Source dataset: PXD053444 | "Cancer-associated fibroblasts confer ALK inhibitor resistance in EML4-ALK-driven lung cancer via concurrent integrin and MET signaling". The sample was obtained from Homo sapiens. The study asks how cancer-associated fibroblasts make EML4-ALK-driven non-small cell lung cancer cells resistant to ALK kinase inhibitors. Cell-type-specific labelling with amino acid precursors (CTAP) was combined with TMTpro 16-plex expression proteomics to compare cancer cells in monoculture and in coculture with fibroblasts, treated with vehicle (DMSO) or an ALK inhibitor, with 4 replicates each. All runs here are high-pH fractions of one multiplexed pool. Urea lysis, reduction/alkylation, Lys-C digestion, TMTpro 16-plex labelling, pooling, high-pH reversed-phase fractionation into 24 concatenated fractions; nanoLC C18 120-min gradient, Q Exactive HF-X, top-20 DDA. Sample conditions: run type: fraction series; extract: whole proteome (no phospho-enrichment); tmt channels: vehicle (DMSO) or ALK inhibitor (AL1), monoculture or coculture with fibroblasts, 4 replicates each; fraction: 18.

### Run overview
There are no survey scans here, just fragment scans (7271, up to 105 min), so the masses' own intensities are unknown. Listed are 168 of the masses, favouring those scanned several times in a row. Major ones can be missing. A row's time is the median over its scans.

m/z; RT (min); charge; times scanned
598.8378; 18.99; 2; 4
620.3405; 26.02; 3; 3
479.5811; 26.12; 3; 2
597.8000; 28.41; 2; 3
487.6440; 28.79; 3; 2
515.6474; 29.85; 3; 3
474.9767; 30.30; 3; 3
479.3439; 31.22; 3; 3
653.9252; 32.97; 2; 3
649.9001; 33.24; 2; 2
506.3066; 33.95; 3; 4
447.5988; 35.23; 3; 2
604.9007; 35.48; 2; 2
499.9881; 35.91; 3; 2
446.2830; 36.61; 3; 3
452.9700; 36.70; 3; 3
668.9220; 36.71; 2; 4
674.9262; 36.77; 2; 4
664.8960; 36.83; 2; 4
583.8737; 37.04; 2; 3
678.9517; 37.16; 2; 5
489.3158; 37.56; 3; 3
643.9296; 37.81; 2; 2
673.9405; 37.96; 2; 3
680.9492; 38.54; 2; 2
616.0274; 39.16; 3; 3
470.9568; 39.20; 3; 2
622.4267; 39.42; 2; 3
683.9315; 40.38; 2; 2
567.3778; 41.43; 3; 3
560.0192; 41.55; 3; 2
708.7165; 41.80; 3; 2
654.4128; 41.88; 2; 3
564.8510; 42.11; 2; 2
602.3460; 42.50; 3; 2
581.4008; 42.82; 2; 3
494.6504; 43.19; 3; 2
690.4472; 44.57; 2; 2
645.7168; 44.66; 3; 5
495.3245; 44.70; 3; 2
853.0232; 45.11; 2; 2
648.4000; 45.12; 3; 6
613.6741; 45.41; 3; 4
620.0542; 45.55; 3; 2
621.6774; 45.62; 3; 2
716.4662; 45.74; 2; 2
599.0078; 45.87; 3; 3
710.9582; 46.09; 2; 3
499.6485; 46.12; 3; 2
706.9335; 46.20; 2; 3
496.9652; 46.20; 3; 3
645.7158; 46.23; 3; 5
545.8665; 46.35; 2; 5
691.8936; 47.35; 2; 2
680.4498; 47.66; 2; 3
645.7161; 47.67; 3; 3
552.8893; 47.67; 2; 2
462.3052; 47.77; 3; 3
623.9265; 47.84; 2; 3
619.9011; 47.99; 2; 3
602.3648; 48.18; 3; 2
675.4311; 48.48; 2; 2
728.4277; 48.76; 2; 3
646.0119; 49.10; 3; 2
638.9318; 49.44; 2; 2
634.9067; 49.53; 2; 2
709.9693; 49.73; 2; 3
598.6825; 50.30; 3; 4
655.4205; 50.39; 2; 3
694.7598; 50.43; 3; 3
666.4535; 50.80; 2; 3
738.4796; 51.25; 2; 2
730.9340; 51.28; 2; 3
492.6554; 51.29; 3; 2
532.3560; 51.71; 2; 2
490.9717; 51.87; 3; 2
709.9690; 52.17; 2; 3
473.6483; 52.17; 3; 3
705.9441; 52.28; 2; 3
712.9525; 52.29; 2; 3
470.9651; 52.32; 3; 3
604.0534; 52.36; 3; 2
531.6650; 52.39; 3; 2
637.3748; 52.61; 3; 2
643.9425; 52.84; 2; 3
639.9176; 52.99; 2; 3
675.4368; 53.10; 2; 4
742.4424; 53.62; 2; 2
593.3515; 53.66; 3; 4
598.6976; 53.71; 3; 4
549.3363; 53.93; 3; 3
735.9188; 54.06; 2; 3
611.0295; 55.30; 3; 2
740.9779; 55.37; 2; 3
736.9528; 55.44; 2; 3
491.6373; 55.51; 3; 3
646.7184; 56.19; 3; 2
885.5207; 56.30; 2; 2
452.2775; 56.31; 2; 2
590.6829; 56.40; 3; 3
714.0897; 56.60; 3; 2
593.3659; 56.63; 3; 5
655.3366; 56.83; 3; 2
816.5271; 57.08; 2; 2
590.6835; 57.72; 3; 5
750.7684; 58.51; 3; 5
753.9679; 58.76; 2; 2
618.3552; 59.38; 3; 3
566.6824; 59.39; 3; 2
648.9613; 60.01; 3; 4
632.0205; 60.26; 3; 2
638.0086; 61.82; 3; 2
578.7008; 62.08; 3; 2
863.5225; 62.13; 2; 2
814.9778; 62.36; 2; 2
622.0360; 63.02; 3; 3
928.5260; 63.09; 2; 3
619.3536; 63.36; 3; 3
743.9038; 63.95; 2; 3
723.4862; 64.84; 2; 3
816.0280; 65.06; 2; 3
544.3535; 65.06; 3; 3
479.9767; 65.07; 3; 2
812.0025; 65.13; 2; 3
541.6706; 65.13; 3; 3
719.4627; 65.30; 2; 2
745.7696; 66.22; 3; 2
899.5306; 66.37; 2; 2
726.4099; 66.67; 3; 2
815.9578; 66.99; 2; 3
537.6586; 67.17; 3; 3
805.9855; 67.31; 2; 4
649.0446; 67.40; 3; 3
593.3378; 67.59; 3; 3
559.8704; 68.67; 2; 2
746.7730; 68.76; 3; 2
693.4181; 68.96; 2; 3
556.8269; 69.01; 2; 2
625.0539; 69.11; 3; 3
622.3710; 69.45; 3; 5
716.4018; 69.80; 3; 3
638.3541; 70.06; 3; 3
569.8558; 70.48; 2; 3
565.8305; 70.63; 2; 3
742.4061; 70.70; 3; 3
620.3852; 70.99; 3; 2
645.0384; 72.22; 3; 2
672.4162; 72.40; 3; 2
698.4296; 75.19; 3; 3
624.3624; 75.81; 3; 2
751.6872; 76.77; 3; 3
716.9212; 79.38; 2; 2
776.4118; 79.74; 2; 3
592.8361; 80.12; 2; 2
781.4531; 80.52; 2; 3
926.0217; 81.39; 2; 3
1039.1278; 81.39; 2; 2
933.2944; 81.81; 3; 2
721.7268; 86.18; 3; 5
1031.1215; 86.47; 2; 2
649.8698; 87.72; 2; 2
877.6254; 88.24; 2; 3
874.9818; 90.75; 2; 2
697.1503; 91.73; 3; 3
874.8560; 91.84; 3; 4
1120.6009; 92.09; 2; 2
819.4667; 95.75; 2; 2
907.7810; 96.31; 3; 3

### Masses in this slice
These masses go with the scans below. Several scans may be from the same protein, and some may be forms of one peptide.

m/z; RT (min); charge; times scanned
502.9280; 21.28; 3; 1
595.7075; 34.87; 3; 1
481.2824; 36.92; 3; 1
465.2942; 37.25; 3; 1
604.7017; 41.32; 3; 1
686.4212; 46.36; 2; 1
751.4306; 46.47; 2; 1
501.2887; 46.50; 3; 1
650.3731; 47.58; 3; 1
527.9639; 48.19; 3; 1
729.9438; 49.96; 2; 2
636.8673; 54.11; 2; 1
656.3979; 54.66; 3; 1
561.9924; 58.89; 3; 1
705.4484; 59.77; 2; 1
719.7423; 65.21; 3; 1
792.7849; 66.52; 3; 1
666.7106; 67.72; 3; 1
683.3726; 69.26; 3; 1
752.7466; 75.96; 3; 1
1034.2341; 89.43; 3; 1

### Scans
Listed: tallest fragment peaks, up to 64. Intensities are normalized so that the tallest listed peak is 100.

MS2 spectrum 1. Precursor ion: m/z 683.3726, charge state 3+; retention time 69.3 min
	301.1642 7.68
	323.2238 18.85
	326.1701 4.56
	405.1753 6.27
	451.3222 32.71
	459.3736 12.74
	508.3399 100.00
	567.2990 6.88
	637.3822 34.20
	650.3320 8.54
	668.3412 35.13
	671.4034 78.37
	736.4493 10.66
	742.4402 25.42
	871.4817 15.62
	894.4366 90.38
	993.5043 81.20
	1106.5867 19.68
Top hit: [+304.2071]-MMTPEVLAEAYGK[+304.2071] (prob. 99%)
From: 5'-nucleotidase domain-containing protein 1 (NT5DC1, Q5TFE4)
Fragment matches: y2 at 508.3399 | b5 at 894.4366 | b6 at 993.5043 | y3 at 671.4034 | b3 at 668.3412 | y1 at 451.3222 | y4 at 742.4402 | b7 at 1106.5867 | y5 at 871.4817 | b3-H2O at 650.3320 | b2 at 567.2990 | PEV internal at 326.1701

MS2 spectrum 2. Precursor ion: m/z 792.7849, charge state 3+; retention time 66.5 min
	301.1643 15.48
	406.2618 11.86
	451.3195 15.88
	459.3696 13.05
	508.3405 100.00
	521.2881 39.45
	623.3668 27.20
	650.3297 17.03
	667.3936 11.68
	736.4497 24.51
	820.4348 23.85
Top hit: [+304.2071]-TDEGIAYRGLFIIDGK[+304.2071] (prob. 99%)
From: Peroxiredoxin-2 (PRDX2, P32119)
Fragment matches: y2 at 508.3405 | b2 at 521.2881 | y3 at 623.3668 | y4 at 736.4497 | b5 at 820.4348 | b3 at 650.3297 | y1 at 451.3195 | b1 at 406.2618

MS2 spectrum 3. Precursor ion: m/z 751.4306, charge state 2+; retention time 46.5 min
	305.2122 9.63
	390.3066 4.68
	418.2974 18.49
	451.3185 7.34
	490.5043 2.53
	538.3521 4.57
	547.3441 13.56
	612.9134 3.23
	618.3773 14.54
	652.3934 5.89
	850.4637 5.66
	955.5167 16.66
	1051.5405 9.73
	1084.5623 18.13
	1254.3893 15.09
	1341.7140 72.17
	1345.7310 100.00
Top hit: [+304.2071]-LEAMTNSK[+304.2071] (prob. 99%)
From: Vinculin (VCL, P18206)
Fragment matches: b1 at 418.2974 | y7 at 1084.5623 | y6 at 955.5167 | b3 at 618.3773 | b2 at 547.3441 | b7 at 1051.5405 | intact tag at 305.2122 | y1 at 451.3185 | y3 at 652.3934 | b5 at 850.4637 | a1 at 390.3066 | y2 at 538.3521

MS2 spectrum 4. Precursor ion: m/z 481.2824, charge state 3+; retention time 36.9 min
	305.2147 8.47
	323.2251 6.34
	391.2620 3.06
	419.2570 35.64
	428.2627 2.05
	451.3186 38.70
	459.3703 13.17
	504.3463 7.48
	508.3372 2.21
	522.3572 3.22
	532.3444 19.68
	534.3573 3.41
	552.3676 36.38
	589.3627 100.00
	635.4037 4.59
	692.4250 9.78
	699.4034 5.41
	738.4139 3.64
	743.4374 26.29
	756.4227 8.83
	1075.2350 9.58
Top hit: [+304.2071]-NLGPGM[+15.9949]TK[+304.2071] (prob. 99%)
From: Vinculin (VCL, P18206)
Fragment matches: b3 at 589.3627 | y1 at 451.3186 | y2 at 552.3676 | b1 at 419.2570 | b5 at 743.4374 | b2 at 532.3444 | y4-CH4SO at 692.4250 | y4 at 756.4227 | intact tag at 305.2147 | a2 at 504.3463 | y3 at 699.4034 | y3-CH4SO at 635.4037 | y4-H2O at 738.4139 | y2-H2O at 534.3573 | a1 at 391.2620

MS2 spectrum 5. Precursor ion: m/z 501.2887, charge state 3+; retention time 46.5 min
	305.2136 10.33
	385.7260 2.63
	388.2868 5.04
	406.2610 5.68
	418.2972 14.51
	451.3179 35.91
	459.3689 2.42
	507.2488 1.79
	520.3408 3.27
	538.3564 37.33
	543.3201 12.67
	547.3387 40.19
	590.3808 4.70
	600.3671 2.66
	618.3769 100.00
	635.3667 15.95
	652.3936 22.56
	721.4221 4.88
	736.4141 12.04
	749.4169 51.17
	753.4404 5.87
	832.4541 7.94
Same neutral mass as scan 3, in a different charge state and at about the same time. Shared peaks include that scan's b1, b2, b3, y1 and y3.
Top hit: [+304.2071]-LEAMTNSK[+304.2071] (prob. 99%)
From: Vinculin (VCL, P18206)
Fragment matches: b3 at 618.3769 | b4 at 749.4169 | b2 at 547.3387 | y1 at 451.3179 | y3 at 652.3936 | y3-NH3 at 635.3667 | b1 at 418.2972 | y4-NH3 at 736.4141 | intact tag at 305.2136 | b5-H2O at 832.4541 | y4 at 753.4404 | a4 at 721.4221 | a3 at 590.3808 | y2-H2O at 520.3408 | b3-H2O at 600.3671

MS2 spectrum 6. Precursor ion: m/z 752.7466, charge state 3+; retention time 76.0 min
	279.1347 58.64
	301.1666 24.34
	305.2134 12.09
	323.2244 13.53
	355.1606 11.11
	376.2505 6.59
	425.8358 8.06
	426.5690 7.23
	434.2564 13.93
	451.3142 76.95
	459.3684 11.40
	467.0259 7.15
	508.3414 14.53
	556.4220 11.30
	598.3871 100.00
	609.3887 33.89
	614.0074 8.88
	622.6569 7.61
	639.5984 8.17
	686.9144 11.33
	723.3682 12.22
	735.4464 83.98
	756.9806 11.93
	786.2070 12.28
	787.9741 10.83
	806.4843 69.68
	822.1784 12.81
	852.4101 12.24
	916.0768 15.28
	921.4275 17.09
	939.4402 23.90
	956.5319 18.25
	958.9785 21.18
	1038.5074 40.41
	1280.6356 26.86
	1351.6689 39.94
Top hit: [+304.2071]-ETGMESVIEAVAHFK[+304.2071] (prob. 99%)
From: E3 ubiquitin-protein ligase UBR2 (UBR2, Q8IWV8)
Fragment matches: y2 at 598.3871 | y3 at 735.4464 | y4 at 806.4843 | b7 at 1038.5074 | b10 at 1351.6689 | b9 at 1280.6356 | b6 at 939.4402 | b6-H2O at 921.4275 | b1 at 434.2564 | b5 at 852.4101 | b4 at 723.3682 | intact tag at 305.2134

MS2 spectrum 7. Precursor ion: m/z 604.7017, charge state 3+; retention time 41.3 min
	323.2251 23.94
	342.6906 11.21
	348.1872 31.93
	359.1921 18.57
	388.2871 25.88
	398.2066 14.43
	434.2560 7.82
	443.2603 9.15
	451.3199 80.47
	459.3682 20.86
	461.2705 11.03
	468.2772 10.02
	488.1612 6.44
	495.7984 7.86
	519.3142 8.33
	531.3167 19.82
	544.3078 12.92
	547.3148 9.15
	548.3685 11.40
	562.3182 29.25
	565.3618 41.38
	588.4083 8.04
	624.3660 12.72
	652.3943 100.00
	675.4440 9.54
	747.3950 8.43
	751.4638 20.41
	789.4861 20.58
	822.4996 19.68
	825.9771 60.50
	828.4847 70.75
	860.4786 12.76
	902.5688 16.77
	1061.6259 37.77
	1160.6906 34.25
Top hit: [+304.2071]-ERSSLLAVSNK[+304.2071] (prob. 99%)
From: Nuclear pore complex protein Nup214 (NUP214, P35658)
Fragment matches: y3 at 652.3943 | y1 at 451.3199 | y2 at 565.3618 | b7 at 1061.6259 | b8 at 1160.6906 | y4 at 751.4638 | b7++ at 531.3167 | y5 at 822.4996 | b5-NH3 at 860.4786 | b9++ at 624.3660 | b4-NH3 at 747.3950 | b6++ at 495.7984 | b1 at 434.2560

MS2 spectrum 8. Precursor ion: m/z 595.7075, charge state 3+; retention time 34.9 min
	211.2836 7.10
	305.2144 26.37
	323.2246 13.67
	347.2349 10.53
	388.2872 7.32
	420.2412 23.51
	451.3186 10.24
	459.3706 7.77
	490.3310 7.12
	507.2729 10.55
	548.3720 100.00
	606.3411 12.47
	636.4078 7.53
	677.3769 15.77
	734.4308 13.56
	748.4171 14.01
Top hit: [+304.2071]-DSVAAGK[+304.2071]PK[+304.2071] (prob. 99%)
From: Microtubule-associated protein 1B (MAP1B, P46821)
Fragment matches: y2 at 548.3720 | intact tag at 305.2144 | b1 at 420.2412 | b4 at 677.3769 | b5 at 748.4171 | b3 at 606.3411 | b2 at 507.2729 | y1 at 451.3186 | GK[+304.2071] internal at 490.3310

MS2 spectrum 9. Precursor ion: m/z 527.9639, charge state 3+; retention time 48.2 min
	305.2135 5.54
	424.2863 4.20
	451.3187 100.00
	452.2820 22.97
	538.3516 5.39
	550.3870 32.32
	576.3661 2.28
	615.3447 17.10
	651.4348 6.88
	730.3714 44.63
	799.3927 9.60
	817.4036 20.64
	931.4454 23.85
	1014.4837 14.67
Top hit: [+304.2071]-FYDSNTVK[+304.2071] (prob. 99%)
From: Serine/threonine-protein kinase PAK 2 (PAK2, Q13177)
Fragment matches: y1 at 451.3187 | b3 at 730.3714 | y2 at 550.3870 | b5 at 931.4454 | b1 at 452.2820 | b4 at 817.4036 | b2 at 615.3447 | b6-H2O at 1014.4837 | b4-H2O at 799.3927 | y3 at 651.4348 | intact tag at 305.2135 | a1 at 424.2863

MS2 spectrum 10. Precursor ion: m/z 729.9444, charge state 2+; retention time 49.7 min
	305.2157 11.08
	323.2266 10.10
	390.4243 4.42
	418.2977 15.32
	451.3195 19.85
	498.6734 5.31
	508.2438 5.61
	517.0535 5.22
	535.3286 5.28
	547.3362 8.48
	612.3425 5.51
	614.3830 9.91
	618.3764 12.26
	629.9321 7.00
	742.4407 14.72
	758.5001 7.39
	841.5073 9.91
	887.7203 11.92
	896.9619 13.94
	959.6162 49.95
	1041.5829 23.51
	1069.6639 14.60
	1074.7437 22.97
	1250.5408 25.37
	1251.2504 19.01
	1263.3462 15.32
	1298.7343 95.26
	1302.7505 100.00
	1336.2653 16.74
Top hit: [+304.2071]-LEAVQYK[+304.2071] (prob. 99%)
From: Cystatin-A (CSTA, P01040)
Fragment matches: y6 at 1041.5829 | y1 at 451.3195 | b1 at 418.2977 | y3 at 742.4407 | b3 at 618.3764 | intact tag at 305.2157 | y4 at 841.5073 | y2 at 614.3830 | b2 at 547.3362

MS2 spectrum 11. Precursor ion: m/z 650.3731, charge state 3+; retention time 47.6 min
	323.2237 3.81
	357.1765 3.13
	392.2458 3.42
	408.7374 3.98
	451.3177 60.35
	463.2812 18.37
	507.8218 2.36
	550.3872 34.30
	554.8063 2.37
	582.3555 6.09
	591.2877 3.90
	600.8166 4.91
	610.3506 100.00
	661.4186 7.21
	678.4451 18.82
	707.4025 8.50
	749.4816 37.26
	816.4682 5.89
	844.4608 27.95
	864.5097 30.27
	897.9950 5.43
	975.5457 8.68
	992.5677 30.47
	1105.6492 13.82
Top hit: [+304.2071]-SAFPHLQDAQVK[+304.2071] (prob. 99%)
From: Exportin-1 (XPO1, O14980)
Fragment matches: b3 at 610.3506 | y1 at 451.3177 | y4 at 749.4816 | y2 at 550.3872 | y6 at 992.5677 | y5 at 864.5097 | b5 at 844.4608 | y3 at 678.4451 | b2 at 463.2812 | y7 at 1105.6492 | y6-NH3 at 975.5457 | b4 at 707.4025 | y3-NH3 at 661.4186 | a3 at 582.3555 | a5 at 816.4682 | b8++ at 600.8166 | PHLQD internal at 591.2877 | b1 at 392.2458 | LQD internal at 357.1765

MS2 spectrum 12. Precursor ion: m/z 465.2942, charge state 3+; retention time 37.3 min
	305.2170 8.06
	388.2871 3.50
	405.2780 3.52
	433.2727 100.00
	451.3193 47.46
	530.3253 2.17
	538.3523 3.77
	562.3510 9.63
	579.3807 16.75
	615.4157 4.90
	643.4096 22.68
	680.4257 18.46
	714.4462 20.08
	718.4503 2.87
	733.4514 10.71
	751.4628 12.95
Top hit: [+304.2071]-QPLATQK[+304.2071] (prob. 99%)
From: Microtubule-associated protein 1B (MAP1B, P46821)
Fragment matches: b1 at 433.2727 | y1 at 451.3193 | b3 at 643.4096 | b4 at 714.4462 | y3 at 680.4257 | y2 at 579.3807 | y4 at 751.4628 | y4-H2O at 733.4514 | y2-NH3 at 562.3510 | intact tag at 305.2170 | a3 at 615.4157 | a1 at 405.2780 | b2 at 530.3253

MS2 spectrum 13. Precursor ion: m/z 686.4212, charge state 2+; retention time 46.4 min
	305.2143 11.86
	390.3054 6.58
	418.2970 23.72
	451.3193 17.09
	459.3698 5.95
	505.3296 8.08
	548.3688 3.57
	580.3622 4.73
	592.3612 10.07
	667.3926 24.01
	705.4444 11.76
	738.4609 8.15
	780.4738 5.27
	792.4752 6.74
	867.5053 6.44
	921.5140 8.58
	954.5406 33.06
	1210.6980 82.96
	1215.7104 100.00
Top hit: [+304.2071]-LSSISEK[+304.2071] (prob. 65%) / [+304.2071]-LSSLSEK[+304.2071] (prob. 30%)
From: F-BAR domain only protein 2 (FCHO2, Q0JRZ9) (or a close relative)
Fragment matches (top candidate): y6 at 954.5406 | y3 at 667.3926 | b1 at 418.2970 | y1 at 451.3193 | intact tag at 305.2143 | b4 at 705.4444 | b3 at 592.3612 | b6 at 921.5140 | b2 at 505.3296 | b5 at 792.4752 | a1 at 390.3054 | y5 at 867.5053 | y4 at 780.4738 | y2 at 580.3622

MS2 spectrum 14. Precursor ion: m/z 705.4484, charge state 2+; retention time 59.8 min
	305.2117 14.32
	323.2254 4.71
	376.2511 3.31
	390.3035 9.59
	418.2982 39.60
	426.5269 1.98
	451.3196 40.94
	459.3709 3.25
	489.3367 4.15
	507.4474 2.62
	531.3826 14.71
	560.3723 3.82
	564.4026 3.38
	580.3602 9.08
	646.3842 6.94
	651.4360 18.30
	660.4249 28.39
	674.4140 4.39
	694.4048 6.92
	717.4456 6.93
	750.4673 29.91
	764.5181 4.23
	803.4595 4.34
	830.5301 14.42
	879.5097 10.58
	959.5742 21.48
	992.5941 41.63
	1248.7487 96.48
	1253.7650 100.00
Top hit: [+304.2071]-ILEGLEK[+304.2071] (prob. 99%)
From: Microtubule-associated protein 1B (MAP1B, P46821) (or a close relative)
Fragment matches: y6 at 992.5941 | y1 at 451.3196 | b1 at 418.2982 | y4 at 750.4673 | b3 at 660.4249 | b6 at 959.5742 | b2 at 531.3826 | b5 at 830.5301 | intact tag at 305.2117 | y5 at 879.5097 | a1 at 390.3035 | y2 at 580.3602 | b4 at 717.4456

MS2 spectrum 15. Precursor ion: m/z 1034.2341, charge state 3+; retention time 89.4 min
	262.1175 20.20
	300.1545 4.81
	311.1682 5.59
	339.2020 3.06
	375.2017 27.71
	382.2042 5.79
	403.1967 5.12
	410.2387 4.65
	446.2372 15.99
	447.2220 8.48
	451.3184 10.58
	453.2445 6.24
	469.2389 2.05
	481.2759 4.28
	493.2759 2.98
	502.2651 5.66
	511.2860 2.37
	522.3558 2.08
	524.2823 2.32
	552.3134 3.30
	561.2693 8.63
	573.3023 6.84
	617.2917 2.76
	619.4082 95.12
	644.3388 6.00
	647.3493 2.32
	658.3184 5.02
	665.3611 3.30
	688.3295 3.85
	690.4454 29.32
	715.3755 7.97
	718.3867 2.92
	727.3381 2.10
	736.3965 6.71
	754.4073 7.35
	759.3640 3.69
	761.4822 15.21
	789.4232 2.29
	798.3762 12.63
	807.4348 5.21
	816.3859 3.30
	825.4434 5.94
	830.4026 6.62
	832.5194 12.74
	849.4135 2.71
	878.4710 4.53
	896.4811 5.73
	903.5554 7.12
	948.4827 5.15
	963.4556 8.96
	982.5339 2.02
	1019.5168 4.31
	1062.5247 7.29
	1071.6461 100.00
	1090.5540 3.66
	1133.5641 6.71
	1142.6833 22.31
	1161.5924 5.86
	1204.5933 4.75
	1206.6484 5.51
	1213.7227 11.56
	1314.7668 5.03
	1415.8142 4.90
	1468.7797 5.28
Top hit: AFLADPSAFVAAAPVAADTTAAPAAAAAPAK[+304.2071] (prob. 90%)
From: Putative ribosomal protein uL10-like (RPLP0P6, Q8NHW5)
Fragment matches: y9 at 1071.6461 | y3 at 619.4082 | y4 at 690.4454 | y10 at 1142.6833 | y5 at 761.4822 | y6 at 832.5194 | y11 at 1213.7227 | y1 at 451.3184 | FLAD internal at 447.2220 | y7 at 903.5554 | PSAFVA internal at 573.3023 | PAAAAA internal at 453.2445 | b12 at 1161.5924 | PSAFV internal at 502.2651 | AAAP internal at 311.1682 | PSAF internal at 403.1967 | y12 at 1314.7668 | y13 at 1415.8142 | LAD internal at 300.1545 | b10 at 1019.5168 | b11 at 1090.5540 | AAPV internal at 339.2020 | y2 at 522.3558

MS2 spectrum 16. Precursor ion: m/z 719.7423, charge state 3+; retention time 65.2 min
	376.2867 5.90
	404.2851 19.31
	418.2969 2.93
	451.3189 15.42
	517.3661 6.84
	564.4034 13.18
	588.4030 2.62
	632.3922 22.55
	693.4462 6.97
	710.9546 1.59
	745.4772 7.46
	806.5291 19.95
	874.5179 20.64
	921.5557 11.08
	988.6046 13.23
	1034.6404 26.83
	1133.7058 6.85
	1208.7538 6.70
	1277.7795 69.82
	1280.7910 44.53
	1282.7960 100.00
Top hit: unassigned
Several fragments fit a peptide of similar m/z: [+304.2071]-VLDLELK[+304.2071] (2+), giving y1 at 451.3189 | b2 at 517.3661 | y2 at 564.4034 | b3 at 632.3922 | y3 at 693.4462 | b4 at 745.4772 | y4 at 806.5291 | b5 at 874.5179 | y5 at 921.5557 | y6 at 1034.6404

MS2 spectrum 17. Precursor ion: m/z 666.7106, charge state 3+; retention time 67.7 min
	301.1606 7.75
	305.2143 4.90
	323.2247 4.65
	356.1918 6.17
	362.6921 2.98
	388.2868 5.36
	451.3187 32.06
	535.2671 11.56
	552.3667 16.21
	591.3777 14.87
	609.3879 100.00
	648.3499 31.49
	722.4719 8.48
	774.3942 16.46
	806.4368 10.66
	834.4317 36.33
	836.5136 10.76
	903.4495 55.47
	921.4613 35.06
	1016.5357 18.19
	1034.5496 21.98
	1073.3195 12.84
Top hit: [+304.2071]-DDLWSIQNLGTK[+304.2071] (prob. 99%)
From: Integrin beta-3 (ITGB3, P05106)
Fragment matches: y3 at 609.3879 | b5-H2O at 903.4495 | b4 at 834.4317 | b5 at 921.4613 | y1 at 451.3187 | b3 at 648.3499 | b6 at 1034.5496 | b6-H2O at 1016.5357 | y2 at 552.3667 | y3-H2O at 591.3777 | b2 at 535.2671 | y5 at 836.5136 | a4 at 806.4368 | y4 at 722.4719 | IQN internal at 356.1918 | intact tag at 305.2143

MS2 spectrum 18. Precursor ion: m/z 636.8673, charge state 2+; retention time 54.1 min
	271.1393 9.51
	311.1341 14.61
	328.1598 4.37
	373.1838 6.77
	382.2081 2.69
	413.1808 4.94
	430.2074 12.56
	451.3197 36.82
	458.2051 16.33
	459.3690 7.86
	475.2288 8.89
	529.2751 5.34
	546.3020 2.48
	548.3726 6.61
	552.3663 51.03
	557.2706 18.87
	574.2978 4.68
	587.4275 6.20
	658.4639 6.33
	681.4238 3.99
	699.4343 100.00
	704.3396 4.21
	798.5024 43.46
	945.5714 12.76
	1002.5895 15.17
Top hit: GNVGFVFTK[+304.2071] (prob. 99%)
From: Putative ribosomal protein uL10-like (RPLP0P6, Q8NHW5) (or a close relative)
Fragment matches: y3 at 699.4343 | y2 at 552.3663 | y4 at 798.5024 | y1 at 451.3197 | b6-NH3 at 557.2706 | b5-NH3 at 458.2051 | y6 at 1002.5895 | b4-NH3 at 311.1341 | y5 at 945.5714 | b3 at 271.1393 | b5 at 475.2288 | b6 at 574.2978 | b4 at 328.1598 | b7-NH3 at 704.3396 | y3-H2O at 681.4238 | a6 at 546.3020

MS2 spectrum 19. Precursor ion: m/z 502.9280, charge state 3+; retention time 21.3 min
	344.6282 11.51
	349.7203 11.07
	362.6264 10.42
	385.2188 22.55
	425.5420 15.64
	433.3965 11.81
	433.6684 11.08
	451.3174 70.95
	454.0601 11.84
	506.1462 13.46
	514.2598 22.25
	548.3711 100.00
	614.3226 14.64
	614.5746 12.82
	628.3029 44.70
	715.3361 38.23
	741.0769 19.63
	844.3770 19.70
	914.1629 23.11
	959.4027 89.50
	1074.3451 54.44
Top hit: REVENSEDPK[+304.2071] (prob. 99%)
From: Vinculin (VCL, P18206)
Fragment matches: y2 at 548.3711 | b8 at 959.4027 | y1 at 451.3174 | b5 at 628.3029 | b6 at 715.3361 | b3 at 385.2188 | b4 at 514.2598 | b7 at 844.3770

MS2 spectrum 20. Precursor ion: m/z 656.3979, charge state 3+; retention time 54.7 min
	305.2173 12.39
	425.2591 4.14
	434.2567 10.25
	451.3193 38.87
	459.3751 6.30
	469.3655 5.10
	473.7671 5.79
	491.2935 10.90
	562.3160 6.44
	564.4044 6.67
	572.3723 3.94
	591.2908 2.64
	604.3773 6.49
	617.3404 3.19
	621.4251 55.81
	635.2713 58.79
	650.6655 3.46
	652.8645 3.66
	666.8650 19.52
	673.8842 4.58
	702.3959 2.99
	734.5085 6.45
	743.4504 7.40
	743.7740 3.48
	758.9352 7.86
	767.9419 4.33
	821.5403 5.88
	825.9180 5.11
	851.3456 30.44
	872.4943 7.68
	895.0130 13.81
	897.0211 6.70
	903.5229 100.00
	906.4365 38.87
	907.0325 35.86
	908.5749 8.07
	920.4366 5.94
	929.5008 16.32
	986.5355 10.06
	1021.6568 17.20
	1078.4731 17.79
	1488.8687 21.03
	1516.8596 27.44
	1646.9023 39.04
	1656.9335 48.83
Top hit: [+304.2071]-EQLRDISSIGLK[+304.2071] (prob. 99%)
From: Cullin-associated NEDD8-dissociated protein 1 (CAND1, Q86VP6)
Fragment matches: y3 at 621.4251 | y1 at 451.3193 | b11 at 1516.8596 | a11 at 1488.8687 | y7 at 1021.6568 | b5-NH3 at 929.5008 | b1 at 434.2567 | y6 at 908.5749 | b11++ at 758.9352 | y2 at 564.4044 | y4 at 734.5085 | b2 at 562.3160 | y5 at 821.5403 | b5++ at 473.7671 | b9++ at 673.8842 | b8++ at 617.3404 | b10++ at 702.3959

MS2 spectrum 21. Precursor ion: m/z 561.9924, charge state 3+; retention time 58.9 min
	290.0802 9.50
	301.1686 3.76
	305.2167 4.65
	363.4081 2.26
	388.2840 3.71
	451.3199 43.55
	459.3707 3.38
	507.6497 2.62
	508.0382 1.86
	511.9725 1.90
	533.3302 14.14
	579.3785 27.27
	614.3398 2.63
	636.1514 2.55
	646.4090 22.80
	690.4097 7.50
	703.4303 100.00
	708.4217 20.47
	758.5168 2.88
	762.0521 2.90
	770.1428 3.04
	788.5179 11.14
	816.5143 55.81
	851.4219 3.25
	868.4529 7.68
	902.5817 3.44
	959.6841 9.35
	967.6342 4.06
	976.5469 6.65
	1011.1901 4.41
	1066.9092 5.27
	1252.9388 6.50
Top hit: [+304.2071]-DLLGLC[+57.0215]EQK[+304.2071] (prob. 99%)
From: Exportin-1 (XPO1, O14980)
Fragment matches: b4 at 703.4303 | b5 at 816.5143 | y1 at 451.3199 | y2 at 579.3785 | b3 at 646.4090 | y3 at 708.4217 | b2 at 533.3302 | a5 at 788.5179 | C[+57.0215]E internal at 290.0802 | y4 at 868.4529 | y3-H2O at 690.4097 | b6 at 976.5469 | intact tag at 305.2167 | y4-NH3 at 851.4219

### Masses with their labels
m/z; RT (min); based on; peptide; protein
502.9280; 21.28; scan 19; REVENSEDPK[+304.2071]; VCL
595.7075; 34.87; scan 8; [+304.2071]-DSVAAGK[+304.2071]PK[+304.2071]; MAP1B
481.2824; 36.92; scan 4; [+304.2071]-NLGPGM[+15.9949]TK[+304.2071]; VCL
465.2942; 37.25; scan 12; [+304.2071]-QPLATQK[+304.2071]; MAP1B
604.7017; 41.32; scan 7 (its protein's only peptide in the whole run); [+304.2071]-ERSSLLAVSNK[+304.2071]; NUP214 (rests on one peptide)
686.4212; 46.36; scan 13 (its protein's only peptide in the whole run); [+304.2071]-LSSISEK[+304.2071] (I or L uncertain); FCHO2 (or a close relative) (rests on one peptide)
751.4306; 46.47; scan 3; [+304.2071]-LEAMTNSK[+304.2071]; VCL
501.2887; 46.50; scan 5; [+304.2071]-LEAMTNSK[+304.2071]; VCL
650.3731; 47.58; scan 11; [+304.2071]-SAFPHLQDAQVK[+304.2071]; XPO1
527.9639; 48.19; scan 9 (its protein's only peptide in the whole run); [+304.2071]-FYDSNTVK[+304.2071]; PAK2 (rests on one peptide)
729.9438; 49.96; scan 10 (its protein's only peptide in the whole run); [+304.2071]-LEAVQYK[+304.2071]; CSTA (rests on one peptide)
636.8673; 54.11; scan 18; GNVGFVFTK[+304.2071]; RPLP0P6 (or a close relative)
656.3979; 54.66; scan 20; [+304.2071]-EQLRDISSIGLK[+304.2071]; CAND1
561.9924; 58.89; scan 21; [+304.2071]-DLLGLC[+57.0215]EQK[+304.2071]; XPO1
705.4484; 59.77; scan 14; [+304.2071]-ILEGLEK[+304.2071]; MAP1B (or a close relative)
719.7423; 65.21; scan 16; unassigned; -
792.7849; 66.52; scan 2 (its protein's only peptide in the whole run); [+304.2071]-TDEGIAYRGLFIIDGK[+304.2071]; PRDX2 (rests on one peptide)
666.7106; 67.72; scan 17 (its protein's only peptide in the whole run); [+304.2071]-DDLWSIQNLGTK[+304.2071]; ITGB3 (rests on one peptide)
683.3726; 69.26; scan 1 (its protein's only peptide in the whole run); [+304.2071]-MMTPEVLAEAYGK[+304.2071]; NT5DC1 (rests on one peptide)
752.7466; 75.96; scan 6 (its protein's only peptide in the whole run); [+304.2071]-ETGMESVIEAVAHFK[+304.2071]; UBR2 (rests on one peptide)
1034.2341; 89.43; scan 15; AFLADPSAFVAAAPVAADTTAAPAAAAAPAK[+304.2071]; RPLP0P6

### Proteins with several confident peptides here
- Scans 3, 4, 5 and 19: 3 peptides of Vinculin (VCL, P18206). These scans cover residues 163-170, 374-381 and 769-778 of its 1134 residues.
- Scans 8, 12 and 14: 3 peptides of Microtubule-associated protein 1B (MAP1B, P46821). These scans cover residues 498-504, 513-519 and 769-777 of its 2468 residues. 1 of the peptides could also come from a close relative.
- Scans 11 and 21: 2 peptides of Exportin-1 (XPO1, O14980). These scans cover residues 523-531 and 984-995 of its 1071 residues.
- Scans 15 and 18: 2 peptides of Putative ribosomal protein uL10-like (RPLP0P6, Q8NHW5). These scans cover residues 84-92 and 267-297 of its 317 residues. 1 of the peptides could also come from a close relative.